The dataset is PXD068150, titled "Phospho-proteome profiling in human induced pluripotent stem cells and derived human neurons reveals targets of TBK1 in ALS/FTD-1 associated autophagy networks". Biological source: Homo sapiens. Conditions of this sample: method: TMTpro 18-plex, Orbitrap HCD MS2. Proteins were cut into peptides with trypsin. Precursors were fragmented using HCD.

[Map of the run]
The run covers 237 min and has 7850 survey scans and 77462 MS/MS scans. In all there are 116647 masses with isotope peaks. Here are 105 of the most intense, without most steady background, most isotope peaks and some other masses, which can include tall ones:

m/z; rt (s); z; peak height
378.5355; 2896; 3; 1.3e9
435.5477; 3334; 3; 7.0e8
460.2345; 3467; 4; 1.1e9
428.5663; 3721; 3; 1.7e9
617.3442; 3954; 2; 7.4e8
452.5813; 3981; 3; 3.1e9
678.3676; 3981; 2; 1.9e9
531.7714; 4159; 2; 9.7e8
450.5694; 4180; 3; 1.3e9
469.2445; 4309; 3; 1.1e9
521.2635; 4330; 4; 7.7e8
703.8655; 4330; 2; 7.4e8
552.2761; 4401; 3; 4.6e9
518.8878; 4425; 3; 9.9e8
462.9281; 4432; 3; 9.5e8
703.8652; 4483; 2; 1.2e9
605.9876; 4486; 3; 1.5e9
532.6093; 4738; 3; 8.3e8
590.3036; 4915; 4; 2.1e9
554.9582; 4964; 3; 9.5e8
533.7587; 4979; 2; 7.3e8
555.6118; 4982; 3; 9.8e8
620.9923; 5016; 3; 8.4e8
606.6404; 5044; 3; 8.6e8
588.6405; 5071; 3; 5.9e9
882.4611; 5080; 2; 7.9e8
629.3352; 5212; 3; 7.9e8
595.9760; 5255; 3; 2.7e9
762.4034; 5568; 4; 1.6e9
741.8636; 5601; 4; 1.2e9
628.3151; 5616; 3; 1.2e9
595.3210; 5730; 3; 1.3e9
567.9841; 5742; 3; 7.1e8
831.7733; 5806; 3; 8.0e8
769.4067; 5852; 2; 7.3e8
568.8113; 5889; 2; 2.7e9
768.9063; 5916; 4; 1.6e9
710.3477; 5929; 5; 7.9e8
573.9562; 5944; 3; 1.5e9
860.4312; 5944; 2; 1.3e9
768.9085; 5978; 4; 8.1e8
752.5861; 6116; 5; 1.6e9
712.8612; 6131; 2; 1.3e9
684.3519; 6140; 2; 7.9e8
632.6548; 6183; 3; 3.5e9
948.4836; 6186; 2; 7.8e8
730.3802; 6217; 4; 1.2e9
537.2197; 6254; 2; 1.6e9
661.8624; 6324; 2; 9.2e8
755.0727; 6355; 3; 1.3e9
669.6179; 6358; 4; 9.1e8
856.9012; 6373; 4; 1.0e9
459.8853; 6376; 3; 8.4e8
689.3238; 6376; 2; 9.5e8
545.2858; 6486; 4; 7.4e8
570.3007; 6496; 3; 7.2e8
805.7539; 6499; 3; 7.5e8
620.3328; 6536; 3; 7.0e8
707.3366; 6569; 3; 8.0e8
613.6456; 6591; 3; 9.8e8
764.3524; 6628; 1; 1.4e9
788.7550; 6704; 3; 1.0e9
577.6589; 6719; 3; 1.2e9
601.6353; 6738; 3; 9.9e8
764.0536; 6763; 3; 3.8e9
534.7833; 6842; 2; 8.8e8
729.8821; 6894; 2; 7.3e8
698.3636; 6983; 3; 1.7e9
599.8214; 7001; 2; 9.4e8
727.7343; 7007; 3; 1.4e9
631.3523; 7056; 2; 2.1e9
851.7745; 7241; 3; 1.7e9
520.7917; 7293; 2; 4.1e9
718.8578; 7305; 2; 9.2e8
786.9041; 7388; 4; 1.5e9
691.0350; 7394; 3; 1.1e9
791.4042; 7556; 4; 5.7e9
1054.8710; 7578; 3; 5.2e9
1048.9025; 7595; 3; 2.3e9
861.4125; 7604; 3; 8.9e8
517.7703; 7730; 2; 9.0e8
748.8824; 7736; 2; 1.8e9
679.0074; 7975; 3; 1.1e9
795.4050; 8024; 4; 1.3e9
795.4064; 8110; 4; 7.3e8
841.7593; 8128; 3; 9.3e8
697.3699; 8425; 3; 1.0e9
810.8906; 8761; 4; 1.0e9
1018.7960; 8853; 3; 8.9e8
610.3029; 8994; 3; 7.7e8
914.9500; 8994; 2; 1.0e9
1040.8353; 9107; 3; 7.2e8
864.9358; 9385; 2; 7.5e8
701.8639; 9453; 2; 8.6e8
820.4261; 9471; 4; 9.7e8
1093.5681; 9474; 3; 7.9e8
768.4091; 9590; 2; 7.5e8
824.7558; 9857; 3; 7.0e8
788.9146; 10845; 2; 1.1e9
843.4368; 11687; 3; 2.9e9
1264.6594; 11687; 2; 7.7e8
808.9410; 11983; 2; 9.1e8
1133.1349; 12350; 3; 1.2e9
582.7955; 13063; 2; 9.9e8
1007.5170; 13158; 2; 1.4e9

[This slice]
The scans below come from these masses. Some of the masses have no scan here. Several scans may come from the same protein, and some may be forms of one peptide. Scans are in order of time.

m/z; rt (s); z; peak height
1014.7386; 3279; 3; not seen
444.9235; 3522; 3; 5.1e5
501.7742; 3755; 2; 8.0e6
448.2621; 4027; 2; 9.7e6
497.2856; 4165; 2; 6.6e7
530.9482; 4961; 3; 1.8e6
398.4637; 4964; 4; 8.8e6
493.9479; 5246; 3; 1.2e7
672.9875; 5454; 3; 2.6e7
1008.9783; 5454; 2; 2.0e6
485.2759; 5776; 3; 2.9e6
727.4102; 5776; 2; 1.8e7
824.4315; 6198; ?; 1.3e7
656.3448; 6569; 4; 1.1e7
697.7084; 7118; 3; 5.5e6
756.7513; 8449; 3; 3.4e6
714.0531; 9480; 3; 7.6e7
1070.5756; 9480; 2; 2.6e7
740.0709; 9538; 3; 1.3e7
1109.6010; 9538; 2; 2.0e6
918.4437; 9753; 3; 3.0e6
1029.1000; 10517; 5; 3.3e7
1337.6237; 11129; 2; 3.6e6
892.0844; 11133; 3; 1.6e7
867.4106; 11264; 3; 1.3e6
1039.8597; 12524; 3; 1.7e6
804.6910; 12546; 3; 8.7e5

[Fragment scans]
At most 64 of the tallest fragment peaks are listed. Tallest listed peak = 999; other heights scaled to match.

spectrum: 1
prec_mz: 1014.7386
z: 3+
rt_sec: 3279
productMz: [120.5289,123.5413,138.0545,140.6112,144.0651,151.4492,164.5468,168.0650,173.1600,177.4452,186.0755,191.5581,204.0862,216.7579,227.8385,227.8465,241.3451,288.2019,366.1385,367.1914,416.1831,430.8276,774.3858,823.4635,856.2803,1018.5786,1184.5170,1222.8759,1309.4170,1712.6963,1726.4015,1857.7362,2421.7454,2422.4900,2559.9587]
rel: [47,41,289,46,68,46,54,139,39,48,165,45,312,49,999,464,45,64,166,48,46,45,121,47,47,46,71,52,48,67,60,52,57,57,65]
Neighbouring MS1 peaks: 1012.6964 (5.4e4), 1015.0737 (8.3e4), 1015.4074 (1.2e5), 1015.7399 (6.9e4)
ID: no confident match

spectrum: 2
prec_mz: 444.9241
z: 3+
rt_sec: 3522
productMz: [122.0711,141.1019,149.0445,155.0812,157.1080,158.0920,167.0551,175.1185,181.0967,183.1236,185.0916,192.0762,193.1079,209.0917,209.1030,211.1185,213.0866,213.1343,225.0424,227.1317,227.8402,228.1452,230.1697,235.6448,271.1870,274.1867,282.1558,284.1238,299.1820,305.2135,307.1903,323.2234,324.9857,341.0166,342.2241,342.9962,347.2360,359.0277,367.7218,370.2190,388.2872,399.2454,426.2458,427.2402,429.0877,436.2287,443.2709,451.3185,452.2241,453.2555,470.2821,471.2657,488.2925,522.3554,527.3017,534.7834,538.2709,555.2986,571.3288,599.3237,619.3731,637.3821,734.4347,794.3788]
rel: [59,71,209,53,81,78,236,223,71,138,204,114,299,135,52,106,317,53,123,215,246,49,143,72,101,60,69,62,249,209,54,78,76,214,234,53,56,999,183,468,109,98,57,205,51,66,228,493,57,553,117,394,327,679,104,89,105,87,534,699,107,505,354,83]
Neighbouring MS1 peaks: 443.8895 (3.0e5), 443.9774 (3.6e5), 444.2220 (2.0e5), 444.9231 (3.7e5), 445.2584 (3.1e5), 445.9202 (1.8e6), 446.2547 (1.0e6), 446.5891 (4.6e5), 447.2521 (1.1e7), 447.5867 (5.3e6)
ID: RAAATQPDAK[TMTpro] (almost certain, 99%)
Labelled peaks: 185.0916 int(PD-CO); 211.1185 b2-NH3; 213.0866 int(PD); 227.1317 b5-H2O^2; 228.1452 b2; 271.1870 a3; 282.1558 b3-NH3; 284.1238 int(PDA); 299.1820 b3; 305.2135 intact tag; 342.2241 a4; 367.7218 y4^2; 370.2190 b4; 443.2709 a5; 451.3185 y1; 453.2555 b5-H2O; 471.2657 b5; 522.3554 y2; 571.3288 a6; 599.3237 b6; 619.3731 y3-H2O; 637.3821 y3; 734.4347 y4; 794.3788 b8-NH3

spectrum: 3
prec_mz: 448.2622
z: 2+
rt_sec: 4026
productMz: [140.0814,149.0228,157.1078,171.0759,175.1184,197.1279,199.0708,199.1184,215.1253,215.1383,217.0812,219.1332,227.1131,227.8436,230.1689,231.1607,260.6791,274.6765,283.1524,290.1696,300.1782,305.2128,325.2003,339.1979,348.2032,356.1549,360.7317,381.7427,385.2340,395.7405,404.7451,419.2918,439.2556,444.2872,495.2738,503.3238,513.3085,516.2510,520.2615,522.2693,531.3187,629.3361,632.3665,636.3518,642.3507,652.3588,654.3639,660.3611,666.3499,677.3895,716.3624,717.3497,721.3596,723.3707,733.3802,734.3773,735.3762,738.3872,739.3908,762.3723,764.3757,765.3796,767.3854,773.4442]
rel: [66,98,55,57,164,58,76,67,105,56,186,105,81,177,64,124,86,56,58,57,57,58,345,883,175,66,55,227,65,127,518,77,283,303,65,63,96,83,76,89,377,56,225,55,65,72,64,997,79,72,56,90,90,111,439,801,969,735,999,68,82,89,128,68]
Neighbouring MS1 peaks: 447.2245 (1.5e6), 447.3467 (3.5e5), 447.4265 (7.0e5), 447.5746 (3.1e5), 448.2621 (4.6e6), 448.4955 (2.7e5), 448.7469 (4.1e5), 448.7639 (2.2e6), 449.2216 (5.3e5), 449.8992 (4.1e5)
ID: unassigned

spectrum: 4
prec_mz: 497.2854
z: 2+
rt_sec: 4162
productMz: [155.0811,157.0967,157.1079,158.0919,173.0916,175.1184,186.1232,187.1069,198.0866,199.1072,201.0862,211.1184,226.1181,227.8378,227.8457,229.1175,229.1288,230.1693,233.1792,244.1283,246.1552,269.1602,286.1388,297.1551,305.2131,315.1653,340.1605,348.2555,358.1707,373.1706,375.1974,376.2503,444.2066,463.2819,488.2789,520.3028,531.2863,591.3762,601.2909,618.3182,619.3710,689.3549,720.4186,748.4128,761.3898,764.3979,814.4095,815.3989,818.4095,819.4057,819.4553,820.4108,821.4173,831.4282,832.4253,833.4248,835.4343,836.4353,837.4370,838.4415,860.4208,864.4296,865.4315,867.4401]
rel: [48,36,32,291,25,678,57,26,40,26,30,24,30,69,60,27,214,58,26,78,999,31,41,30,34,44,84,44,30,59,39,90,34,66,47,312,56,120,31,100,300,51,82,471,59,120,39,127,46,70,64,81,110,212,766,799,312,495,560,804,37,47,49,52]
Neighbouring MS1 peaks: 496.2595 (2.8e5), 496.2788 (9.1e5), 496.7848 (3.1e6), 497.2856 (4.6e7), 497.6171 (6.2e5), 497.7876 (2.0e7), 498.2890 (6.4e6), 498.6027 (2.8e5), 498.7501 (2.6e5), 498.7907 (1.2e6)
ID: [TMTpro]-ASGVEAR (almost certain, 99%)
Labelled peaks: 157.1079 y1-H2O; 158.0919 y1-NH3; 175.1184 y1; 226.1181 int(SGV-H2O); 229.1288 y2-NH3; 244.1283 int(SGV); 246.1552 y2; 286.1388 int(GVE); 305.2131 intact tag; 348.2555 a1; 358.1707 y3-NH3; 373.1706 int(SGVE); 375.1974 y3; 376.2503 b1; 463.2819 b2; 488.2789 p-H2O^2; 520.3028 b3; 531.2863 y5; 591.3762 a4; 601.2909 y6-NH3; 618.3182 y6; 619.3710 b4; 720.4186 a5; 748.4128 b5; 819.4553 b6

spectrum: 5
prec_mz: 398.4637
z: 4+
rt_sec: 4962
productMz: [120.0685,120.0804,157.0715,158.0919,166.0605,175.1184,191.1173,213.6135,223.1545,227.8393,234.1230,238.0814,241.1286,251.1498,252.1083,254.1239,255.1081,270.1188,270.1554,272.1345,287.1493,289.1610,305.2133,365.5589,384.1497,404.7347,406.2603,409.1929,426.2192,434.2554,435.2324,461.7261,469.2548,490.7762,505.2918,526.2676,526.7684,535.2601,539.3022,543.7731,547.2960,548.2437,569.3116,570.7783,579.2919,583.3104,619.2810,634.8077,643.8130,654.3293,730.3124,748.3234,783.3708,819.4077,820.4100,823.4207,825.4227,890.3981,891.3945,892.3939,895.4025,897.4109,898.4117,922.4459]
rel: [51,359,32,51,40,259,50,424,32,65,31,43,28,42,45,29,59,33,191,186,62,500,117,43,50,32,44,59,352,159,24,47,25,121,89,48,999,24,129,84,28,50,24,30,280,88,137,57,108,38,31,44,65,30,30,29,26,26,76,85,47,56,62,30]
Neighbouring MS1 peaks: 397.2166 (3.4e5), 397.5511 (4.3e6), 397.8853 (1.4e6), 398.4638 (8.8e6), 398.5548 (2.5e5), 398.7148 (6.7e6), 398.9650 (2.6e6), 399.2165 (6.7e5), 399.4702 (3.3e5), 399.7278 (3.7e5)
ID: [TMTpro]-EAFREDLHNR (almost certain, 99%)
Labelled peaks: 120.0804 immonium F; 158.0919 y1-NH3; 175.1184 y1; 213.6135 y3^2; 223.1545 int(LH-CO); 251.1498 int(LH); 252.1083 int(HN); 270.1554 y4^2; 272.1345 y2-NH3; 289.1610 y2; 305.2133 intact tag; 404.7347 b4^2; 406.2603 a1; 409.1929 y3-NH3; 426.2192 y3; 434.2554 b1; 461.7261 y7-NH3^2; 469.2548 b5^2; 505.2918 b2; 526.7684 b6^2; 535.2601 y8-NH3^2; 539.3022 y4; 543.7731 y8^2; 548.2437 int(FRED); 570.7783 y9-NH3^2; 579.2919 y9^2; 583.3104 b7^2; 654.3293 y5; 783.3708 y6; 922.4459 y7-NH3

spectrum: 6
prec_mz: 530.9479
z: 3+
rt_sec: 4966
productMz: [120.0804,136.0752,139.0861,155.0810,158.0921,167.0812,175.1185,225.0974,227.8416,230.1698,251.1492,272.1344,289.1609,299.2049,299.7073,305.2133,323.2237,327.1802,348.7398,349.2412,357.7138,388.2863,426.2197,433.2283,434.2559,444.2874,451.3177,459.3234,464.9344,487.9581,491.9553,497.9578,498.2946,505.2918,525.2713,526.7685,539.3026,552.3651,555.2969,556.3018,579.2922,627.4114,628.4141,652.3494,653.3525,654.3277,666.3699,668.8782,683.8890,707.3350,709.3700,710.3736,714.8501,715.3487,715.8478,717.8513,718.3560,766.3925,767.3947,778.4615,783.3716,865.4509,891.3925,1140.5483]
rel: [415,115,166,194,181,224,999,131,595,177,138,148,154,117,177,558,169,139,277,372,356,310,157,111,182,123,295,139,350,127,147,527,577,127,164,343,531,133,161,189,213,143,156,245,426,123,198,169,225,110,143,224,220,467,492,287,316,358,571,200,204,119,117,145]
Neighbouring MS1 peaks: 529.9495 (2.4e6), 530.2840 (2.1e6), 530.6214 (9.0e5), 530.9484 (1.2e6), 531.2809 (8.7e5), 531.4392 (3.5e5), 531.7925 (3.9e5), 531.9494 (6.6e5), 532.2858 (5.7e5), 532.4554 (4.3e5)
The same neutral mass as scan 5, in a different charge state and at about the same time. Recurring here: scan 5's b6^2, y1, y2, y3, y4, y5, y6 and y9^2.
ID: [TMTpro]-EAFREDLHNR (almost certain, 99%)
Labelled peaks: 120.0804 immonium F; 158.0921 y1-NH3; 175.1185 y1; 272.1344 y2-NH3; 289.1609 y2; 305.2133 intact tag; 426.2197 y3; 434.2559 b1; 505.2918 b2; 525.2713 p-NH3^3; 526.7685 b6^2; 539.3026 y4; 579.2922 y9^2; 654.3277 y5; 783.3716 y6; 1140.5483 y9-NH3

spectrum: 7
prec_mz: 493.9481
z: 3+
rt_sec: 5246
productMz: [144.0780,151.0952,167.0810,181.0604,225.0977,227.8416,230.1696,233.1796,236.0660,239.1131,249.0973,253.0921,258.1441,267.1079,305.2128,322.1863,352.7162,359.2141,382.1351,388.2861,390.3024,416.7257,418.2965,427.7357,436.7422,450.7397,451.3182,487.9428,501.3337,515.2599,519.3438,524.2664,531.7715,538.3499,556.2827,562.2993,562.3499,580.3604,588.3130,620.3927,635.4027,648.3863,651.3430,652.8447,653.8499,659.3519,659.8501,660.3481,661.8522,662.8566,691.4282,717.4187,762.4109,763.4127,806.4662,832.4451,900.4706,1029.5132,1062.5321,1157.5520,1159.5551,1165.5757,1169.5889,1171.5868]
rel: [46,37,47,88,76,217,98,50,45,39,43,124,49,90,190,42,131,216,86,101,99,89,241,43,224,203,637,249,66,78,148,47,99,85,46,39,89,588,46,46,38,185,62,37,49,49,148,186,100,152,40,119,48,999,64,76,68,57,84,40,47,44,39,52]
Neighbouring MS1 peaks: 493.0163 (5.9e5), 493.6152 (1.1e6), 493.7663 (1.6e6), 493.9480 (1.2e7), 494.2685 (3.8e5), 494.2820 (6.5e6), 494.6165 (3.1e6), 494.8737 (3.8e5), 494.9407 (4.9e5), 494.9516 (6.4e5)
ID: [TMTpro]-ITEDHEK[TMTpro] (almost certain, 99%)
Labelled peaks: 225.0977 int(DH-CO); 239.1131 int(HE-CO); 249.0973 int(HE-H2O); 253.0921 int(DH); 267.1079 int(HE); 305.2128 intact tag; 359.2141 y3^2; 382.1351 int(EDH); 390.3024 a1; 416.7257 y4^2; 418.2965 b1; 450.7397 b5^2; 451.3182 y1; 487.9428 p-H2O^3; 501.3337 b2-H2O; 515.2599 b6^2; 519.3438 b2; 531.7715 y6^2; 562.3499 y2-H2O; 580.3604 y2; 620.3927 a3; 648.3863 b3; 717.4187 y3; 763.4127 b4; 832.4451 y4; 900.4706 b5; 1029.5132 b6; 1062.5321 y6

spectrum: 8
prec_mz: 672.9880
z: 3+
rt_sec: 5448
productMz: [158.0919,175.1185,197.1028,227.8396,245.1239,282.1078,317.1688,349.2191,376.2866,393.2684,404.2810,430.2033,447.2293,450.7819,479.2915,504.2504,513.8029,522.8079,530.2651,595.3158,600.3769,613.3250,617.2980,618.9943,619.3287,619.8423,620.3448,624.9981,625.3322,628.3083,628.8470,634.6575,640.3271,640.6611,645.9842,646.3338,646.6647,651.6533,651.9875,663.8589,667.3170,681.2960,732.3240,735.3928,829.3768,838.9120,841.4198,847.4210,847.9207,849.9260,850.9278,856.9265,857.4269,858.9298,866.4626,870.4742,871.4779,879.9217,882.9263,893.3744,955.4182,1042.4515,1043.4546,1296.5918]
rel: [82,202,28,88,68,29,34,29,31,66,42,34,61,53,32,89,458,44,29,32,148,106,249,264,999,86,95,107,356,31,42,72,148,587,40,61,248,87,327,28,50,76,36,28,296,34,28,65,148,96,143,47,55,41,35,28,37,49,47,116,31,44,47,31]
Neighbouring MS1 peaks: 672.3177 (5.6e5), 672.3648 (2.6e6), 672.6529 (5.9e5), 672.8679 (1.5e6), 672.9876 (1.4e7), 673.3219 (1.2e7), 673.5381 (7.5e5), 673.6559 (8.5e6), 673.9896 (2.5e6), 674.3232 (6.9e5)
ID: [TMTpro]-VRGPVSGS[Phospho]PDSM[Oxidation]NASR (highly likely, 90%)
Labelled peaks: 158.0919 y1-NH3; 175.1185 y1; 245.1239 y2-NH3; 349.2191 b4-NH3^2; 376.2866 a1; 404.2810 b1; 430.2033 y4-NH3; 447.2293 y4; 450.7819 b6^2; 479.2915 b7^2; 513.8029 b8-H3PO4^2; 530.2651 y5-CH4SO; 600.3769 b3-NH3; 617.2980 y6-CH4SO; 619.8423 b10-H3PO4^2; 620.3448 b10-H3PO4^2 iso1; 640.3271 p-H3PO4^3; 651.6533 p-CH4SO^3; 681.2960 y6; 732.3240 y7-CH4SO; 829.3768 y8-CH4SO; 893.3744 y8

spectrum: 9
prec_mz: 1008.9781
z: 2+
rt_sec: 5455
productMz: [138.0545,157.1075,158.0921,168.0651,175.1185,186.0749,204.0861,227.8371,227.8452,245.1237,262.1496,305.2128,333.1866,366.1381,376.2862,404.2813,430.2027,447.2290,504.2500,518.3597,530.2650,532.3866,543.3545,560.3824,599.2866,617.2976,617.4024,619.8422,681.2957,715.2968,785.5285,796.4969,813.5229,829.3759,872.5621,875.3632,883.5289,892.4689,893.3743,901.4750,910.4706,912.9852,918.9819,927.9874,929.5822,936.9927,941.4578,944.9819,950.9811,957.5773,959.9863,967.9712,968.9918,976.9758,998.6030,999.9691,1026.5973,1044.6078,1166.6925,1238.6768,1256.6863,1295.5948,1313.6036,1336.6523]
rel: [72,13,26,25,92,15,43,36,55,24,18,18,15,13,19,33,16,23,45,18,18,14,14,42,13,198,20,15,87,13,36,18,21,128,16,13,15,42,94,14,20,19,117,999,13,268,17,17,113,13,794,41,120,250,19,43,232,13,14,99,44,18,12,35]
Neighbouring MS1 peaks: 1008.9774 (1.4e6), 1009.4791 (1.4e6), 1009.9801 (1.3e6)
The same neutral mass as scan 8, in a different charge state and at about the same time. Shared peaks include that scan's b1, y1, y4, y6 and y8.
ID: [TMTpro]-VRGPVSGS[Phospho]PDSM[Oxidation]NASR (almost certain, 99%)
Labelled peaks: 157.1075 y1-H2O; 158.0921 y1-NH3; 175.1185 y1; 245.1237 y2-NH3; 262.1496 y2; 305.2128 intact tag; 333.1866 y3; 376.2862 a1; 404.2813 b1; 430.2027 y4-NH3; 447.2290 y4; 530.2650 y5-CH4SO; 532.3866 a2; 543.3545 b2-NH3; 560.3824 b2; 617.2976 y6-CH4SO; 617.4024 b3; 619.8422 b10-H3PO4^2; 681.2957 y6; 785.5285 a5; 796.4969 b5-NH3; 813.5229 b5; 829.3759 y8-CH4SO; 875.3632 y8-H2O; 883.5289 b6-NH3; 893.3743 y8; 929.5822 a7; 957.5773 b7; 959.9863 p-H3PO4^2; 976.9758 p-CH4SO^2; 999.9691 p-H2O^2; 1026.5973 b8-H3PO4; 1238.6768 b10-H3PO4; 1336.6523 b10

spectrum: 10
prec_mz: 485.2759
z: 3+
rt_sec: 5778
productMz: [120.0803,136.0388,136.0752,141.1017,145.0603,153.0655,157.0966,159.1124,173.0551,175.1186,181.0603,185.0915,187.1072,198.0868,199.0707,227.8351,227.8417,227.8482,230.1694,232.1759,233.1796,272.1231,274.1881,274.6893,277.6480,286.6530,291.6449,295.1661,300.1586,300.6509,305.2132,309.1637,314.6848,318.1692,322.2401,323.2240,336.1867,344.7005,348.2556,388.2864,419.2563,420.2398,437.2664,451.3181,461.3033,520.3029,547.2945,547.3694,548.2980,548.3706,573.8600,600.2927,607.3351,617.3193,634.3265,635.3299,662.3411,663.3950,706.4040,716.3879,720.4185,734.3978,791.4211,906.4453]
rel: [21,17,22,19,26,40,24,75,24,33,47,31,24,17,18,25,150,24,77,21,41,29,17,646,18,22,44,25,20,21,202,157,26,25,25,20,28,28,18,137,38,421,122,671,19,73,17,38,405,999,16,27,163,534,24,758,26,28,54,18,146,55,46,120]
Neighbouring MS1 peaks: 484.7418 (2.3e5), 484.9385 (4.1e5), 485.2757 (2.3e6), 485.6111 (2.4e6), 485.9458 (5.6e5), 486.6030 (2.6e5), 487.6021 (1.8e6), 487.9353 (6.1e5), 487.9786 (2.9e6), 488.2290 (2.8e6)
ID: [TMTpro]-DQSVGDPK[TMTpro] (almost certain, 99%)
Labelled peaks: 145.0603 int(GD-CO); 157.0966 int(VG); 159.1124 int(SV-CO); 173.0551 int(GD); 187.1072 int(SV); 272.1231 int(VGD); 274.6893 y2^2; 305.2132 intact tag; 420.2398 b1; 451.3181 y1; 520.3029 a2; 548.2980 b2; 548.3706 y2; 607.3351 a3; 617.3193 b3-H2O; 635.3299 b3; 663.3950 y3; 706.4040 a4; 716.3879 b4-H2O; 720.4185 y4; 734.3978 b4; 791.4211 b5; 906.4453 b6

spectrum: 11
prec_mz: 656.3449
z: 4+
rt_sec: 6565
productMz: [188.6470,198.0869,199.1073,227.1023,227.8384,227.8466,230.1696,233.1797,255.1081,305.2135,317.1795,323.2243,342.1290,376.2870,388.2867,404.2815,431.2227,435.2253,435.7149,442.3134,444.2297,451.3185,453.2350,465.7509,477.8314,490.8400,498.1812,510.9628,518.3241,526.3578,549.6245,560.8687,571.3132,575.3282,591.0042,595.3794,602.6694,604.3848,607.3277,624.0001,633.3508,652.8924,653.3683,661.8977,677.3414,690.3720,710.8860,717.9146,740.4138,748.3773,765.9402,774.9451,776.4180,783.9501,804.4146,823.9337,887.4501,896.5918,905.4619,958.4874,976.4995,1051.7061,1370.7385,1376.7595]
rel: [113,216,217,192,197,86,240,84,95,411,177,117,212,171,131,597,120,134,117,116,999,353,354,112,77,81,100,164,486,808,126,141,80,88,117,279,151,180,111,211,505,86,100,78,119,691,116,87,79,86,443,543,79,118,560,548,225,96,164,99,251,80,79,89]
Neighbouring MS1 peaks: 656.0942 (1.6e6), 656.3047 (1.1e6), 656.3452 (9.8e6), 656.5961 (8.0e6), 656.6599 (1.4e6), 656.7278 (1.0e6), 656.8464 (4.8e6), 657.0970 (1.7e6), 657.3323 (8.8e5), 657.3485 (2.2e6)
ID: [TMTpro]-VNN[Deamidated]GNTAPEDS[Phospho]SPAK[TMTpro]K[TMTpro] (highly likely, 90%)
Labelled peaks: 199.1073 int(PE-CO); 227.1023 int(PE); 305.2135 intact tag; 342.1290 int(PED); 376.2870 a1; 404.2815 b1; 442.3134 y2^2; 451.3185 y1; 477.8314 y3^2; 518.3241 b2; 526.3578 y4^2; 549.6245 y9^3; 560.8687 y5-H2O^2; 604.3848 y6-H3PO4^2; 633.3508 b3; 653.3683 y6^2; 661.8977 y7-H3PO4^2; 690.3720 b4; 710.8860 y7^2; 774.9451 y9-H3PO4^2; 776.4180 a5; 804.4146 b5; 823.9337 y9^2; 887.4501 b6-H2O; 905.4619 b6; 958.4874 b7-H2O; 976.4995 b7; 1051.7061 y4

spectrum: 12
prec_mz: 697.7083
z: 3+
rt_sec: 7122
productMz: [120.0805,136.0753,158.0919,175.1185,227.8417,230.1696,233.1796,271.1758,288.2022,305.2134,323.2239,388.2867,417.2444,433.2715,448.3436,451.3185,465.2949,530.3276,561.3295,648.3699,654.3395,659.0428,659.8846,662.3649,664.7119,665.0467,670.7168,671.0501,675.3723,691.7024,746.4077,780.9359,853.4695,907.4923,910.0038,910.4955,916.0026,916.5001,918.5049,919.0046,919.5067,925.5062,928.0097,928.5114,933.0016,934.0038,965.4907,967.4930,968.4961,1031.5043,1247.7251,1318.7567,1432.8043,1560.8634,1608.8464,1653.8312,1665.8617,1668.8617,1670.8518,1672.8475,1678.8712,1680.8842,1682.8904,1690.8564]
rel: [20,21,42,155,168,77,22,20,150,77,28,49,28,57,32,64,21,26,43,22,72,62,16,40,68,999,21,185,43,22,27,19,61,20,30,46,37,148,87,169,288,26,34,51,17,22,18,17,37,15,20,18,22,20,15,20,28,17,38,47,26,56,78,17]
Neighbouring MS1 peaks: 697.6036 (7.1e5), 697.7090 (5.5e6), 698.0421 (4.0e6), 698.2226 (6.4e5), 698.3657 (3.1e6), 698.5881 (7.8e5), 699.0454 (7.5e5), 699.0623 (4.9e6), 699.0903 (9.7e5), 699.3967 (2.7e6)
ID: [TMTpro]-QQNAS[Phospho]ESK[TMTpro]LELR (about even, 50%); [TMTpro]-QQNASES[Phospho]K[TMTpro]LELR (about even, 50%)
The fragments leave the site open.
Labelled peaks (top candidate): 158.0919 y1-NH3; 175.1185 y1; 271.1758 y2-NH3; 288.2022 y2; 305.2134 intact tag; 417.2444 y3; 433.2715 b1; 530.3276 y4; 561.3295 b2; 659.8846 y9-H3PO4^2; 665.0467 p-H3PO4^3; 675.3723 b3; 691.7024 p-H2O^3; 746.4077 b4; 780.9359 y11-H3PO4^2; 853.4695 b10-H3PO4^2; 910.0038 b11-H3PO4^2; 1031.5043 b7-H3PO4; 1247.7251 y8-H3PO4; 1318.7567 y9-H3PO4; 1432.8043 y10-H3PO4; 1560.8634 y11-H3PO4

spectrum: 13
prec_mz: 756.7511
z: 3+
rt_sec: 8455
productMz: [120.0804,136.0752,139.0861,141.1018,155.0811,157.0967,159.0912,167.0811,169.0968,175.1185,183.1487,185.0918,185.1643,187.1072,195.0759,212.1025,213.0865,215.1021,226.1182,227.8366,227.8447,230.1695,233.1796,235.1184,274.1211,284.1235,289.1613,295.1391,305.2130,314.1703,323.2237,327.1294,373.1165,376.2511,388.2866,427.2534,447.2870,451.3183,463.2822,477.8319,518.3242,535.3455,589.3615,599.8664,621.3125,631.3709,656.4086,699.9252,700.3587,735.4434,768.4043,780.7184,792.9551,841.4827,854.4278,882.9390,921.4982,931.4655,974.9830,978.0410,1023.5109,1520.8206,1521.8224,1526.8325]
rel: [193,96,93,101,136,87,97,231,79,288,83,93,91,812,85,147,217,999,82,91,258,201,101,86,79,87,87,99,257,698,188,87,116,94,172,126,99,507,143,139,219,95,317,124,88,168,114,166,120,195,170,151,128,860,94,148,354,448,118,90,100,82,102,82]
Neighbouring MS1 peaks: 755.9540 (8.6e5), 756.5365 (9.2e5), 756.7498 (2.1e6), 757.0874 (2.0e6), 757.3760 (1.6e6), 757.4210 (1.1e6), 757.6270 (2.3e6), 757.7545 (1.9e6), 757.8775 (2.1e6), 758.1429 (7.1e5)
ID: DVVIC[Carbamidomethyl]PDASLEDAK[TMTpro]K[TMTpro] (almost certain, 99%)
Labelled peaks: 185.0918 int(PD-CO); 187.1072 a2; 213.0865 int(PD); 215.1021 b2; 274.1211 int(IC[Carbamidomethyl]); 284.1235 int(PDA); 305.2130 intact tag; 314.1703 b3; 373.1165 int(C[Carbamidomethyl]PD); 427.2534 b4; 451.3183 y1; 477.8319 y3^2; 535.3455 y4^2; 599.8664 y5^2; 656.4086 y6^2; 699.9252 y7^2; 735.4434 y8^2; 792.9551 y9^2; 841.4827 y10^2; 921.4982 y11^2; 978.0410 y12^2

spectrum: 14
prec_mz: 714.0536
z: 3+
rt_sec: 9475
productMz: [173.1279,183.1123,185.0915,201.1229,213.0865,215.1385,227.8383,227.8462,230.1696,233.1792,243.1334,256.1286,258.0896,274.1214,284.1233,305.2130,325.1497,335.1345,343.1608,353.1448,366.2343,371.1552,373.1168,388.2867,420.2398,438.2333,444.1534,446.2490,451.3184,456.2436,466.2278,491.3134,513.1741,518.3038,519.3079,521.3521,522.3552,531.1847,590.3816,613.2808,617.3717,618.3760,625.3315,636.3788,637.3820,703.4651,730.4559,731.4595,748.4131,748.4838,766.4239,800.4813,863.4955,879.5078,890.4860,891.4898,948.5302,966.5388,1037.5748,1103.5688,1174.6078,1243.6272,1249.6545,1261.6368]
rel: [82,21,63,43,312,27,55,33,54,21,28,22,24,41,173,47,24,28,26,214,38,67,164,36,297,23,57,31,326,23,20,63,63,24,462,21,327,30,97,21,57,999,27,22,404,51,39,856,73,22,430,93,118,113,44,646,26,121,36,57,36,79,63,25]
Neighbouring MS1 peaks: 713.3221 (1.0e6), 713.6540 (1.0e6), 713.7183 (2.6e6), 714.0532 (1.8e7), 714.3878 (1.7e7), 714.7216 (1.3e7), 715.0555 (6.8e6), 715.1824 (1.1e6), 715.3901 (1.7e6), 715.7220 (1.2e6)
ID: [TMTpro]-DVVIC[Carbamidomethyl]PDASLEDAK[TMTpro] (almost certain, 99%)
Labelled peaks: 173.1279 int(SL-CO); 183.1123 int(SL-H2O); 185.0915 int(PD-CO); 201.1229 int(SL); 213.0865 int(PD); 215.1385 int(LE-CO); 243.1334 int(LE); 258.0896 int(C[Carbamidomethyl]P); 274.1214 int(IC[Carbamidomethyl]); 284.1233 int(PDA); 305.2130 intact tag; 371.1552 int(PDAS); 373.1168 int(C[Carbamidomethyl]PD); 420.2398 b1; 444.1534 int(C[Carbamidomethyl]PDA); 451.3184 y1; 491.3134 a2; 519.3079 b2; 522.3552 y2; 590.3816 a3; 613.2808 int(PDASLE); 618.3760 b3; 625.3315 y9^2; 637.3820 y3; 703.4651 a4; 731.4595 b4; 748.4131 y4-H2O; 766.4239 y4; 863.4955 a5; 879.5078 y5; 891.4898 b5; 948.5302 y6-H2O; 966.5388 y6; 1037.5748 y7; 1103.5688 b7; 1174.6078 b8; 1243.6272 b9-H2O; 1249.6545 y9; 1261.6368 b9

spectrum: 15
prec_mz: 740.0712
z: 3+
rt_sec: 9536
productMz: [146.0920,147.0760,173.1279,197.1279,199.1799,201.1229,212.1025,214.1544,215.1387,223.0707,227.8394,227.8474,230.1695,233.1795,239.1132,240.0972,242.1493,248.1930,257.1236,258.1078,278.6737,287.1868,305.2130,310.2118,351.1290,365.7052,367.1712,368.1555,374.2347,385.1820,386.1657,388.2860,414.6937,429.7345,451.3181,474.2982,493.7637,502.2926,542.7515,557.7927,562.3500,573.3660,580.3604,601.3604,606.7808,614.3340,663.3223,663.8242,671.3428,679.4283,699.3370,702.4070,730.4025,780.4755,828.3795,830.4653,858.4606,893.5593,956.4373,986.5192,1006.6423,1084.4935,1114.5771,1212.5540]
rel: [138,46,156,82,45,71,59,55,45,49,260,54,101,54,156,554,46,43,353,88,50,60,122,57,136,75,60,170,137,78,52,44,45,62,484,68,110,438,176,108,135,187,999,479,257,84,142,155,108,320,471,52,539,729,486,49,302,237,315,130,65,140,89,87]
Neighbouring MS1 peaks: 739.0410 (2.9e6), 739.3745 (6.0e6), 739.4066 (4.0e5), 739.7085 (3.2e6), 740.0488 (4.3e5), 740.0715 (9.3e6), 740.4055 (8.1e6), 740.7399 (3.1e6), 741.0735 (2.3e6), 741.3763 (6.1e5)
ID: [TMTpro]-S[Phospho]QVEQQQLITVEK[TMTpro] (almost certain, 99%)
Labelled peaks: 173.1279 int(TV-CO); 197.1279 int(IT-H2O); 201.1229 int(TV); 214.1544 int(QL-CO); 215.1387 int(IT); 240.0972 int(EQ-H2O); 242.1493 int(QL); 257.1236 int(QQ); 258.1078 int(EQ); 305.2130 intact tag; 368.1555 int(EQQ-H2O); 385.1820 int(QQQ); 386.1657 int(EQQ); 451.3181 y1; 502.2926 b2-H3PO4; 562.3500 y2-H2O; 580.3604 y2; 601.3604 b3-H3PO4; 671.3428 a3; 679.4283 y3; 699.3370 b3; 730.4025 b4-H3PO4; 780.4755 y4; 828.3795 b4; 858.4606 b5-H3PO4; 893.5593 y5; 956.4373 b5; 986.5192 b6-H3PO4; 1006.6423 y6; 1084.4935 b6; 1114.5771 b7-H3PO4; 1212.5540 b7

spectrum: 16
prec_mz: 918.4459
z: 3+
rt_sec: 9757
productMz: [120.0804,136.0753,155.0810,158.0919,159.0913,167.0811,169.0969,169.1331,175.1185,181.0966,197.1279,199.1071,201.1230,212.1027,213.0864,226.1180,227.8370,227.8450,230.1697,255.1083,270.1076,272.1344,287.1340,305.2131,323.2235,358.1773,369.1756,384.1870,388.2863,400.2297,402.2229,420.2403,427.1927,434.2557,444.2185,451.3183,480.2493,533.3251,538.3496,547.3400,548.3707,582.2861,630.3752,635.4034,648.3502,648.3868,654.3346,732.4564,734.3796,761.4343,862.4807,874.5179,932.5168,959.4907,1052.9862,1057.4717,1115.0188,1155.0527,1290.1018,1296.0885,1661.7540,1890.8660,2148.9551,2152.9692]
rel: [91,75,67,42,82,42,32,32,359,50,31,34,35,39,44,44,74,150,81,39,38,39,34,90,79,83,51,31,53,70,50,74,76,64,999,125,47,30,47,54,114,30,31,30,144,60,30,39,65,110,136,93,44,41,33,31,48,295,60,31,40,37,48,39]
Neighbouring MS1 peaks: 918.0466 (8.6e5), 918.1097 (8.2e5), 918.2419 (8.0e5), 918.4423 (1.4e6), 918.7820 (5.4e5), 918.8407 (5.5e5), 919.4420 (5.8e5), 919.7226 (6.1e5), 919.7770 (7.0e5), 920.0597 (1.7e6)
ID: [TMTpro]-DIDLIC[Carbamidomethyl]SNALEYNPDRDPGDR with an M+1 precursor (highly likely, 90%)
Labelled peaks: 136.0753 immonium Y; 155.0810 int(PG); 158.0919 y1-NH3; 175.1185 y1; 212.1027 int(NP); 213.0864 int(PD); 270.1076 int(DPG); 272.1344 y2-H2O; 305.2131 intact tag; 358.1773 y6^2; 420.2403 b1; 427.1927 y4-NH3; 444.2185 y4; 533.3251 b2; 648.3502 b3; 761.4343 b4; 874.5179 b5; 1052.9862 y18^2; 1155.0527 b17^2

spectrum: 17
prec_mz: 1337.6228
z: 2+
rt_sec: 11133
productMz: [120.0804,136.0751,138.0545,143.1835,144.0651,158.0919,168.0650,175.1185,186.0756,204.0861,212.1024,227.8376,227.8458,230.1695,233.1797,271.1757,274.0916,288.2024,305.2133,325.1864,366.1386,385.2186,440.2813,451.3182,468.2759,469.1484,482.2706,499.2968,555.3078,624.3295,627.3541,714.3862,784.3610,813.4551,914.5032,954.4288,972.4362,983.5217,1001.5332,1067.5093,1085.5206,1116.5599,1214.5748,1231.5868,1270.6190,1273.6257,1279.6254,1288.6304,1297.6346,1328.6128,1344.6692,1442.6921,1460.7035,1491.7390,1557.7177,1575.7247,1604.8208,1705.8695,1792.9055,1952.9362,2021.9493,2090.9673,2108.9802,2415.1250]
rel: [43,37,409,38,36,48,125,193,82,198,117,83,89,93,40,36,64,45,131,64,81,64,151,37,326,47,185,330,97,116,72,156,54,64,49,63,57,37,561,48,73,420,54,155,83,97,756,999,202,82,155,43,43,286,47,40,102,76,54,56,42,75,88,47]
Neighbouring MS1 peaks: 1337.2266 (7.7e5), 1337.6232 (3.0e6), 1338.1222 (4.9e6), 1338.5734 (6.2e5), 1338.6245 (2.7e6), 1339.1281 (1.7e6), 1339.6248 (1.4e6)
ID: [TMTpro]-YSS[Phospho]C[Carbamidomethyl]STIFLDDSTVSQPNLR (almost certain, 98%)
Labelled peaks: 120.0804 immonium F; 136.0751 immonium Y; 158.0919 y1-NH3; 175.1185 y1; 212.1024 int(PN); 271.1757 y2-NH3; 288.2024 y2; 305.2133 intact tag; 325.1864 int(PNL); 385.2186 y3-NH3; 440.2813 a1; 468.2759 b1; 482.2706 y4-NH3; 499.2968 y4; 555.3078 b2; 624.3295 b3-H3PO4; 627.3541 y5; 714.3862 y6; 784.3610 b4-H3PO4; 813.4551 y7; 914.5032 y8; 972.4362 b6-H3PO4; 983.5217 y9-H2O; 1001.5332 y9; 1085.5206 b7-H3PO4; 1116.5599 y10; 1231.5868 y11; 1288.6304 p-H3PO4^2; 1328.6128 p-H2O^2; 1344.6692 y12; 1460.7035 b10-H3PO4; 1491.7390 y13; 1575.7247 b11-H3PO4; 1604.8208 y14; 1705.8695 y15; 1792.9055 y16; 1952.9362 y17; 2021.9493 y18-H3PO4; 2108.9802 y19-H3PO4

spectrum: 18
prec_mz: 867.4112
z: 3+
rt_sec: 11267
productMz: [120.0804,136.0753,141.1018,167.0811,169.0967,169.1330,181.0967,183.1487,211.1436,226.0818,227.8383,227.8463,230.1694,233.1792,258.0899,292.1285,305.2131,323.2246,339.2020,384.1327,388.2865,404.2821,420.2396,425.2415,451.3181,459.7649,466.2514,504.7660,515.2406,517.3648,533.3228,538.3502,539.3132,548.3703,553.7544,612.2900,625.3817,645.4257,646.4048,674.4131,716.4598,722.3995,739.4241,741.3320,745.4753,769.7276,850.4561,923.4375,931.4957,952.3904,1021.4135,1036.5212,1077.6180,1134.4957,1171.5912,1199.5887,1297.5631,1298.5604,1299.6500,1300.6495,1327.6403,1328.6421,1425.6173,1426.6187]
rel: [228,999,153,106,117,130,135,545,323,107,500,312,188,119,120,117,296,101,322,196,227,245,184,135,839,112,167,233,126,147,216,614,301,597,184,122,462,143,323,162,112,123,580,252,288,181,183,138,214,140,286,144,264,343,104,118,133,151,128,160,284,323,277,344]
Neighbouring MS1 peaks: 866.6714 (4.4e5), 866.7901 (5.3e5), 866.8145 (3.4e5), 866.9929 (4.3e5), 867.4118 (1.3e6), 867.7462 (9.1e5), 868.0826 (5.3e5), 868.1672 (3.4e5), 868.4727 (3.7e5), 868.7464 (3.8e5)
ID: [TMTpro]-DLLVS[Phospho]SGSNNSLPC[Carbamidomethyl]GS[Phospho]PK[TMTpro] (about even, 50%); [TMTpro]-DLLVSS[Phospho]GSNNSLPC[Carbamidomethyl]GS[Phospho]PK[TMTpro] (less likely, 25%); [TMTpro]-DLLVSSGS[Phospho]NNSLPC[Carbamidomethyl]GS[Phospho]PK[TMTpro] (less likely, 10%); [TMTpro]-DLLVSSGSNNS[Phospho]LPC[Carbamidomethyl]GS[Phospho]PK[TMTpro] (less likely, 5%)
The fragments leave the site open.
Labelled peaks (top candidate): 305.2131 intact tag; 420.2396 b1; 451.3181 y1; 466.2514 y6-H3PO4^2; 515.2406 y6^2; 533.3228 b2; 548.3703 y2; 646.4048 b3; 674.4131 y4-H3PO4; 745.4753 b4; 931.4957 y6-H3PO4

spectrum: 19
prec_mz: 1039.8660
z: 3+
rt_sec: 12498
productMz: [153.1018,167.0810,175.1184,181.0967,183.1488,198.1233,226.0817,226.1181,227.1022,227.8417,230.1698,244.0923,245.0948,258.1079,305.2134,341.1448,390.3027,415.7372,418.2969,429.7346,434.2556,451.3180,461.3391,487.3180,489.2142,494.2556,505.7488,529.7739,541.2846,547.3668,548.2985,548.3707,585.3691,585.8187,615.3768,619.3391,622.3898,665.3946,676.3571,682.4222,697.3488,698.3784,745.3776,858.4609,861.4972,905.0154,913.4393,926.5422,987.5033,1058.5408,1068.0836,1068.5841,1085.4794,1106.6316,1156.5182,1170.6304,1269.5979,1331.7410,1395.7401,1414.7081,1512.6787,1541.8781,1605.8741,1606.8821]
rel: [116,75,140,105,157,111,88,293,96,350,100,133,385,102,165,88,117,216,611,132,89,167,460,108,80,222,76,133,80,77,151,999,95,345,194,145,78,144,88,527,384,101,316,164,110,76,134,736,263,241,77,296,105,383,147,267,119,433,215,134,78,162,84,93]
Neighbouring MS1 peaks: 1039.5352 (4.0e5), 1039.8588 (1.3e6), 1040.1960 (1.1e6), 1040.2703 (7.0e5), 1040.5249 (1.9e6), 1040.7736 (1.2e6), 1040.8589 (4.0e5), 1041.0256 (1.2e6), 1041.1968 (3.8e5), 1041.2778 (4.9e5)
ID: [TMTpro]-ENAGS[Phospho]LEAINEPIPQPM[Oxidation]PFPPSIIR (highly likely, 90%)
Labelled peaks: 175.1184 y1; 305.2134 intact tag; 341.1448 int(NEP); 434.2556 b1; 489.2142 int(PM[Oxidation]PF); 548.2985 b2; 585.3691 y5; 585.8187 y10^2; 619.3391 b3; 665.3946 y6-NH3; 676.3571 b4; 682.4222 y6; 698.3784 y12^2; 745.3776 b5-H3PO4; 858.4609 b6-H3PO4; 926.5422 y8; 987.5033 b7-H3PO4; 1058.5408 b8-H3PO4; 1085.4794 b7; 1106.6316 y10-CH4SO; 1156.5182 b8; 1170.6304 y10; 1269.5979 b9; 1331.7410 y12-CH4SO; 1395.7401 y12; 1414.7081 b11-H3PO4; 1512.6787 b11; 1541.8781 y14-CH4SO; 1605.8741 y14; 1606.8821 y14 iso1

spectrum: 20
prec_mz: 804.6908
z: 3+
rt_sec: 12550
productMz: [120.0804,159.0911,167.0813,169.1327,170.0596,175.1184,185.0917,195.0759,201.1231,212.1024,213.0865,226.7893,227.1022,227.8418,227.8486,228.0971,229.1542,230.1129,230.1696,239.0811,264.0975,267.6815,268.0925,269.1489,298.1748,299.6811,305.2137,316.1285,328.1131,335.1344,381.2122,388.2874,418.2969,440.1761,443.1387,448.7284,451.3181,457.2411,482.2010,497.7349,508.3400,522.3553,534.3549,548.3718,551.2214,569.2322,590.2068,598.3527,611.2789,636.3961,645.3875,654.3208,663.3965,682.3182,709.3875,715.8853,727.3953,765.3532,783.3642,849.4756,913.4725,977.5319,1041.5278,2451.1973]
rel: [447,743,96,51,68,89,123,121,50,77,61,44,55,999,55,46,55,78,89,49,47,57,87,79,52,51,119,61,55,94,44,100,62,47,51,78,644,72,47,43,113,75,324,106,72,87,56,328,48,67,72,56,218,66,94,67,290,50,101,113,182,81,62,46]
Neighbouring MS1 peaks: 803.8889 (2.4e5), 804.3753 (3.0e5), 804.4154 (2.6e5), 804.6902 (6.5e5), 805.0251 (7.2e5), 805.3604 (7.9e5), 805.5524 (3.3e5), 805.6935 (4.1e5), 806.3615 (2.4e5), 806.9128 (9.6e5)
ID: [Acetyl]-SWS[Phospho]PSLTTQTC[Carbamidomethyl]GAWEM[Oxidation]K[TMTpro] (more likely than not, 80%); [Acetyl]-SWSPS[Phospho]LTTQTC[Carbamidomethyl]GAWEM[Oxidation]K[TMTpro] (less likely, 15%)
The fragments leave the site open.
Labelled peaks (top candidate): 159.0911 immonium W; 267.6815 y2-CH4SO^2; 298.1748 int(PSL); 299.6811 y2^2; 305.2137 intact tag; 316.1285 b2; 448.7284 y4-NH3^2; 451.3181 y1; 457.2411 y4^2; 482.2010 b4-H3PO4; 534.3549 y2-CH4SO; 569.2322 b5-H3PO4; 598.3527 y2; 663.3965 y3-CH4SO; 682.3182 b6-H3PO4; 709.3875 y3-H2O; 727.3953 y3; 783.3642 b7-H3PO4; 849.4756 y4-CH4SO; 913.4725 y4; 977.5319 y6-CH4SO; 1041.5278 y6

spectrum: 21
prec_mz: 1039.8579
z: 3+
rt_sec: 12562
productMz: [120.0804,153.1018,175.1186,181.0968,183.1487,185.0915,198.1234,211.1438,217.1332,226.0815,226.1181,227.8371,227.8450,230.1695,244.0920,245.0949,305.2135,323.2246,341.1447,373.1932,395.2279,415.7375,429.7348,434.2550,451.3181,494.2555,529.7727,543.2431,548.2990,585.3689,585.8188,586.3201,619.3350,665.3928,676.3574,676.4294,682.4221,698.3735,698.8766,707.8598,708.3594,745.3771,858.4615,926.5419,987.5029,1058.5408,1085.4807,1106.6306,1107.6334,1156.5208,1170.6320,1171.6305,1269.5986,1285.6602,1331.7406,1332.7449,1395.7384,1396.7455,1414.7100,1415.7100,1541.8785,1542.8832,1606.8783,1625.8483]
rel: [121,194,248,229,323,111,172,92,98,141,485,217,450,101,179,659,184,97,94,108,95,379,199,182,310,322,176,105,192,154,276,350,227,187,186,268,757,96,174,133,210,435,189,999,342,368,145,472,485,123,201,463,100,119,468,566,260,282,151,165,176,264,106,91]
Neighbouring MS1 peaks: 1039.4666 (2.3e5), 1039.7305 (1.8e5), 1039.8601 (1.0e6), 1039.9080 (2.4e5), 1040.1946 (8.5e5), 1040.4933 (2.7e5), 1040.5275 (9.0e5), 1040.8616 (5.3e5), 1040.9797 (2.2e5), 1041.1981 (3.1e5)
The same precursor as scan 19. The peaks in common include that scan's y1, y5, y6, y8, y10, y10^2, y12 and y12^2.
ID: [TMTpro]-ENAGS[Phospho]LEAINEPIPQPM[Oxidation]PFPPSIIR (almost certain, 99%)
Labelled peaks: 120.0804 immonium F; 175.1186 y1; 183.1487 int(PI-CO); 185.0915 int(PS); 198.1234 int(PQ-CO); 211.1438 int(PI); 226.0815 int(NE-H2O); 226.1181 int(PQ); 244.0920 int(NE); 245.0949 int(PM[Oxidation]); 305.2135 intact tag; 341.1447 int(NEP); 395.2279 int(PPSI); 434.2550 b1; 548.2990 b2; 585.3689 y5; 585.8188 y10^2; 586.3201 y10^2 iso1; 619.3350 b3; 665.3928 y6-NH3; 676.3574 b4; 682.4221 y6; 698.3735 y12^2; 745.3771 b5-H3PO4; 858.4615 b6-H3PO4; 926.5419 y8; 987.5029 b7-H3PO4; 1058.5408 b8-H3PO4; 1085.4807 b7; 1106.6306 y10-CH4SO; 1107.6334 y10-CH4SO iso1; 1156.5208 b8; 1170.6320 y10; 1171.6305 b9-H3PO4; 1269.5986 b9; 1331.7406 y12-CH4SO; 1332.7449 y12-CH4SO iso1; 1395.7384 y12; 1396.7455 y12 iso1; 1414.7100 b11-H3PO4; 1415.7100 b11-H3PO4 iso1; 1541.8785 y14-CH4SO; 1542.8832 y14-CH4SO iso1

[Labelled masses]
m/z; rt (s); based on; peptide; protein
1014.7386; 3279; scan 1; unknown; -
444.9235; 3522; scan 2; RAAATQPDAK[TMTpro]; SND1
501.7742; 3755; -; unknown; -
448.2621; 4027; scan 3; unknown; -
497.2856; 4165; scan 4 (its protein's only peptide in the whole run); [TMTpro]-ASGVEAR; ERP29 (rests on one peptide)
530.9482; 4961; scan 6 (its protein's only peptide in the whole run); [TMTpro]-EAFREDLHNR; PARP2 (rests on one peptide)
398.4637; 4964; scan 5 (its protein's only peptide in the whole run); [TMTpro]-EAFREDLHNR; PARP2 (rests on one peptide)
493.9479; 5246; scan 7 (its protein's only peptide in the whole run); [TMTpro]-ITEDHEK[TMTpro]; RPF2 (rests on one peptide)
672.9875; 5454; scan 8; [TMTpro]-VRGPVSGS[Phospho]PDSM[Oxidation]NASR; IKBKB
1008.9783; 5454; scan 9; [TMTpro]-VRGPVSGS[Phospho]PDSM[Oxidation]NASR; IKBKB
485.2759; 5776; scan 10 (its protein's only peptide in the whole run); [TMTpro]-DQSVGDPK[TMTpro]; SCARB2 (rests on one peptide)
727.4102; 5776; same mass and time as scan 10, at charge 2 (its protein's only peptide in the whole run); [TMTpro]-DQSVGDPK[TMTpro]; SCARB2 (rests on one peptide)
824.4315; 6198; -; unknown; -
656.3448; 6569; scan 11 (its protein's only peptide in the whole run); [TMTpro]-VNN[Deamidated]GNTAPEDS[Phospho]SPAK[TMTpro]K[TMTpro]; PARP2 (rests on one peptide)
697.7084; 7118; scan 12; [TMTpro]-QQNAS[Phospho]ESK[TMTpro]LELR (site uncertain); ATAD2
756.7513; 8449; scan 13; DVVIC[Carbamidomethyl]PDASLEDAK[TMTpro]K[TMTpro]; PARK7
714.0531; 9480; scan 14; [TMTpro]-DVVIC[Carbamidomethyl]PDASLEDAK[TMTpro]; PARK7
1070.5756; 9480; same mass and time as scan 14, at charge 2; [TMTpro]-DVVIC[Carbamidomethyl]PDASLEDAK[TMTpro]; PARK7
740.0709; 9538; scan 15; [TMTpro]-S[Phospho]QVEQQQLITVEK[TMTpro]; ATAD2
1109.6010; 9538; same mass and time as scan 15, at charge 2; [TMTpro]-S[Phospho]QVEQQQLITVEK[TMTpro]; ATAD2
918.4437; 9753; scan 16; [TMTpro]-DIDLIC[Carbamidomethyl]SNALEYNPDRDPGDR with an M+1 precursor; ATAD2
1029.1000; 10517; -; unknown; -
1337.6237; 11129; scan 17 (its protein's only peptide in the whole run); [TMTpro]-YSS[Phospho]C[Carbamidomethyl]STIFLDDSTVSQPNLR; CCNYL1 (rests on one peptide)
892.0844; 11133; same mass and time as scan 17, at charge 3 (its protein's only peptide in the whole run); [TMTpro]-YSS[Phospho]C[Carbamidomethyl]STIFLDDSTVSQPNLR; CCNYL1 (rests on one peptide)
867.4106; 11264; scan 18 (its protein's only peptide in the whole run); [TMTpro]-DLLVS[Phospho]SGSNNSLPC[Carbamidomethyl]GS[Phospho]PK[TMTpro] (site uncertain); PRR14L (rests on one peptide)
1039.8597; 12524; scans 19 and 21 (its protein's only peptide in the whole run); [TMTpro]-ENAGS[Phospho]LEAINEPIPQPM[Oxidation]PFPPSIIR; MAGI3 (rests on one peptide)
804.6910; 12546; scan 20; [Acetyl]-SWS[Phospho]PSLTTQTC[Carbamidomethyl]GAWEM[Oxidation]K[TMTpro] (site uncertain); IKBKB

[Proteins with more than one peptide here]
- Scans 5, 6 and 11: 2 peptides of Poly [ADP-ribose] polymerase 2 (PARP2, Q9UGN5). These scans cover residues 23-38 and 414-423 of its 583 residues.
- Scans 8, 9 and 20: 2 peptides of Inhibitor of nuclear factor kappa-B kinase subunit beta (IKBKB, O14920). These scans cover residues 2-18 and 665-680 of its 756 residues.
- Scans 12, 15 and 16: 3 peptides of ATPase family AAA domain-containing protein 2 (ATAD2, Q6PL18). These scans cover residues 1052-1072, 1229-1240 and 1302-1314 of its 1390 residues.
- Scans 13 and 14: 2 peptides of Parkinson disease protein 7 (PARK7, Q99497). These scans cover residues 49-63 of its 189 residues.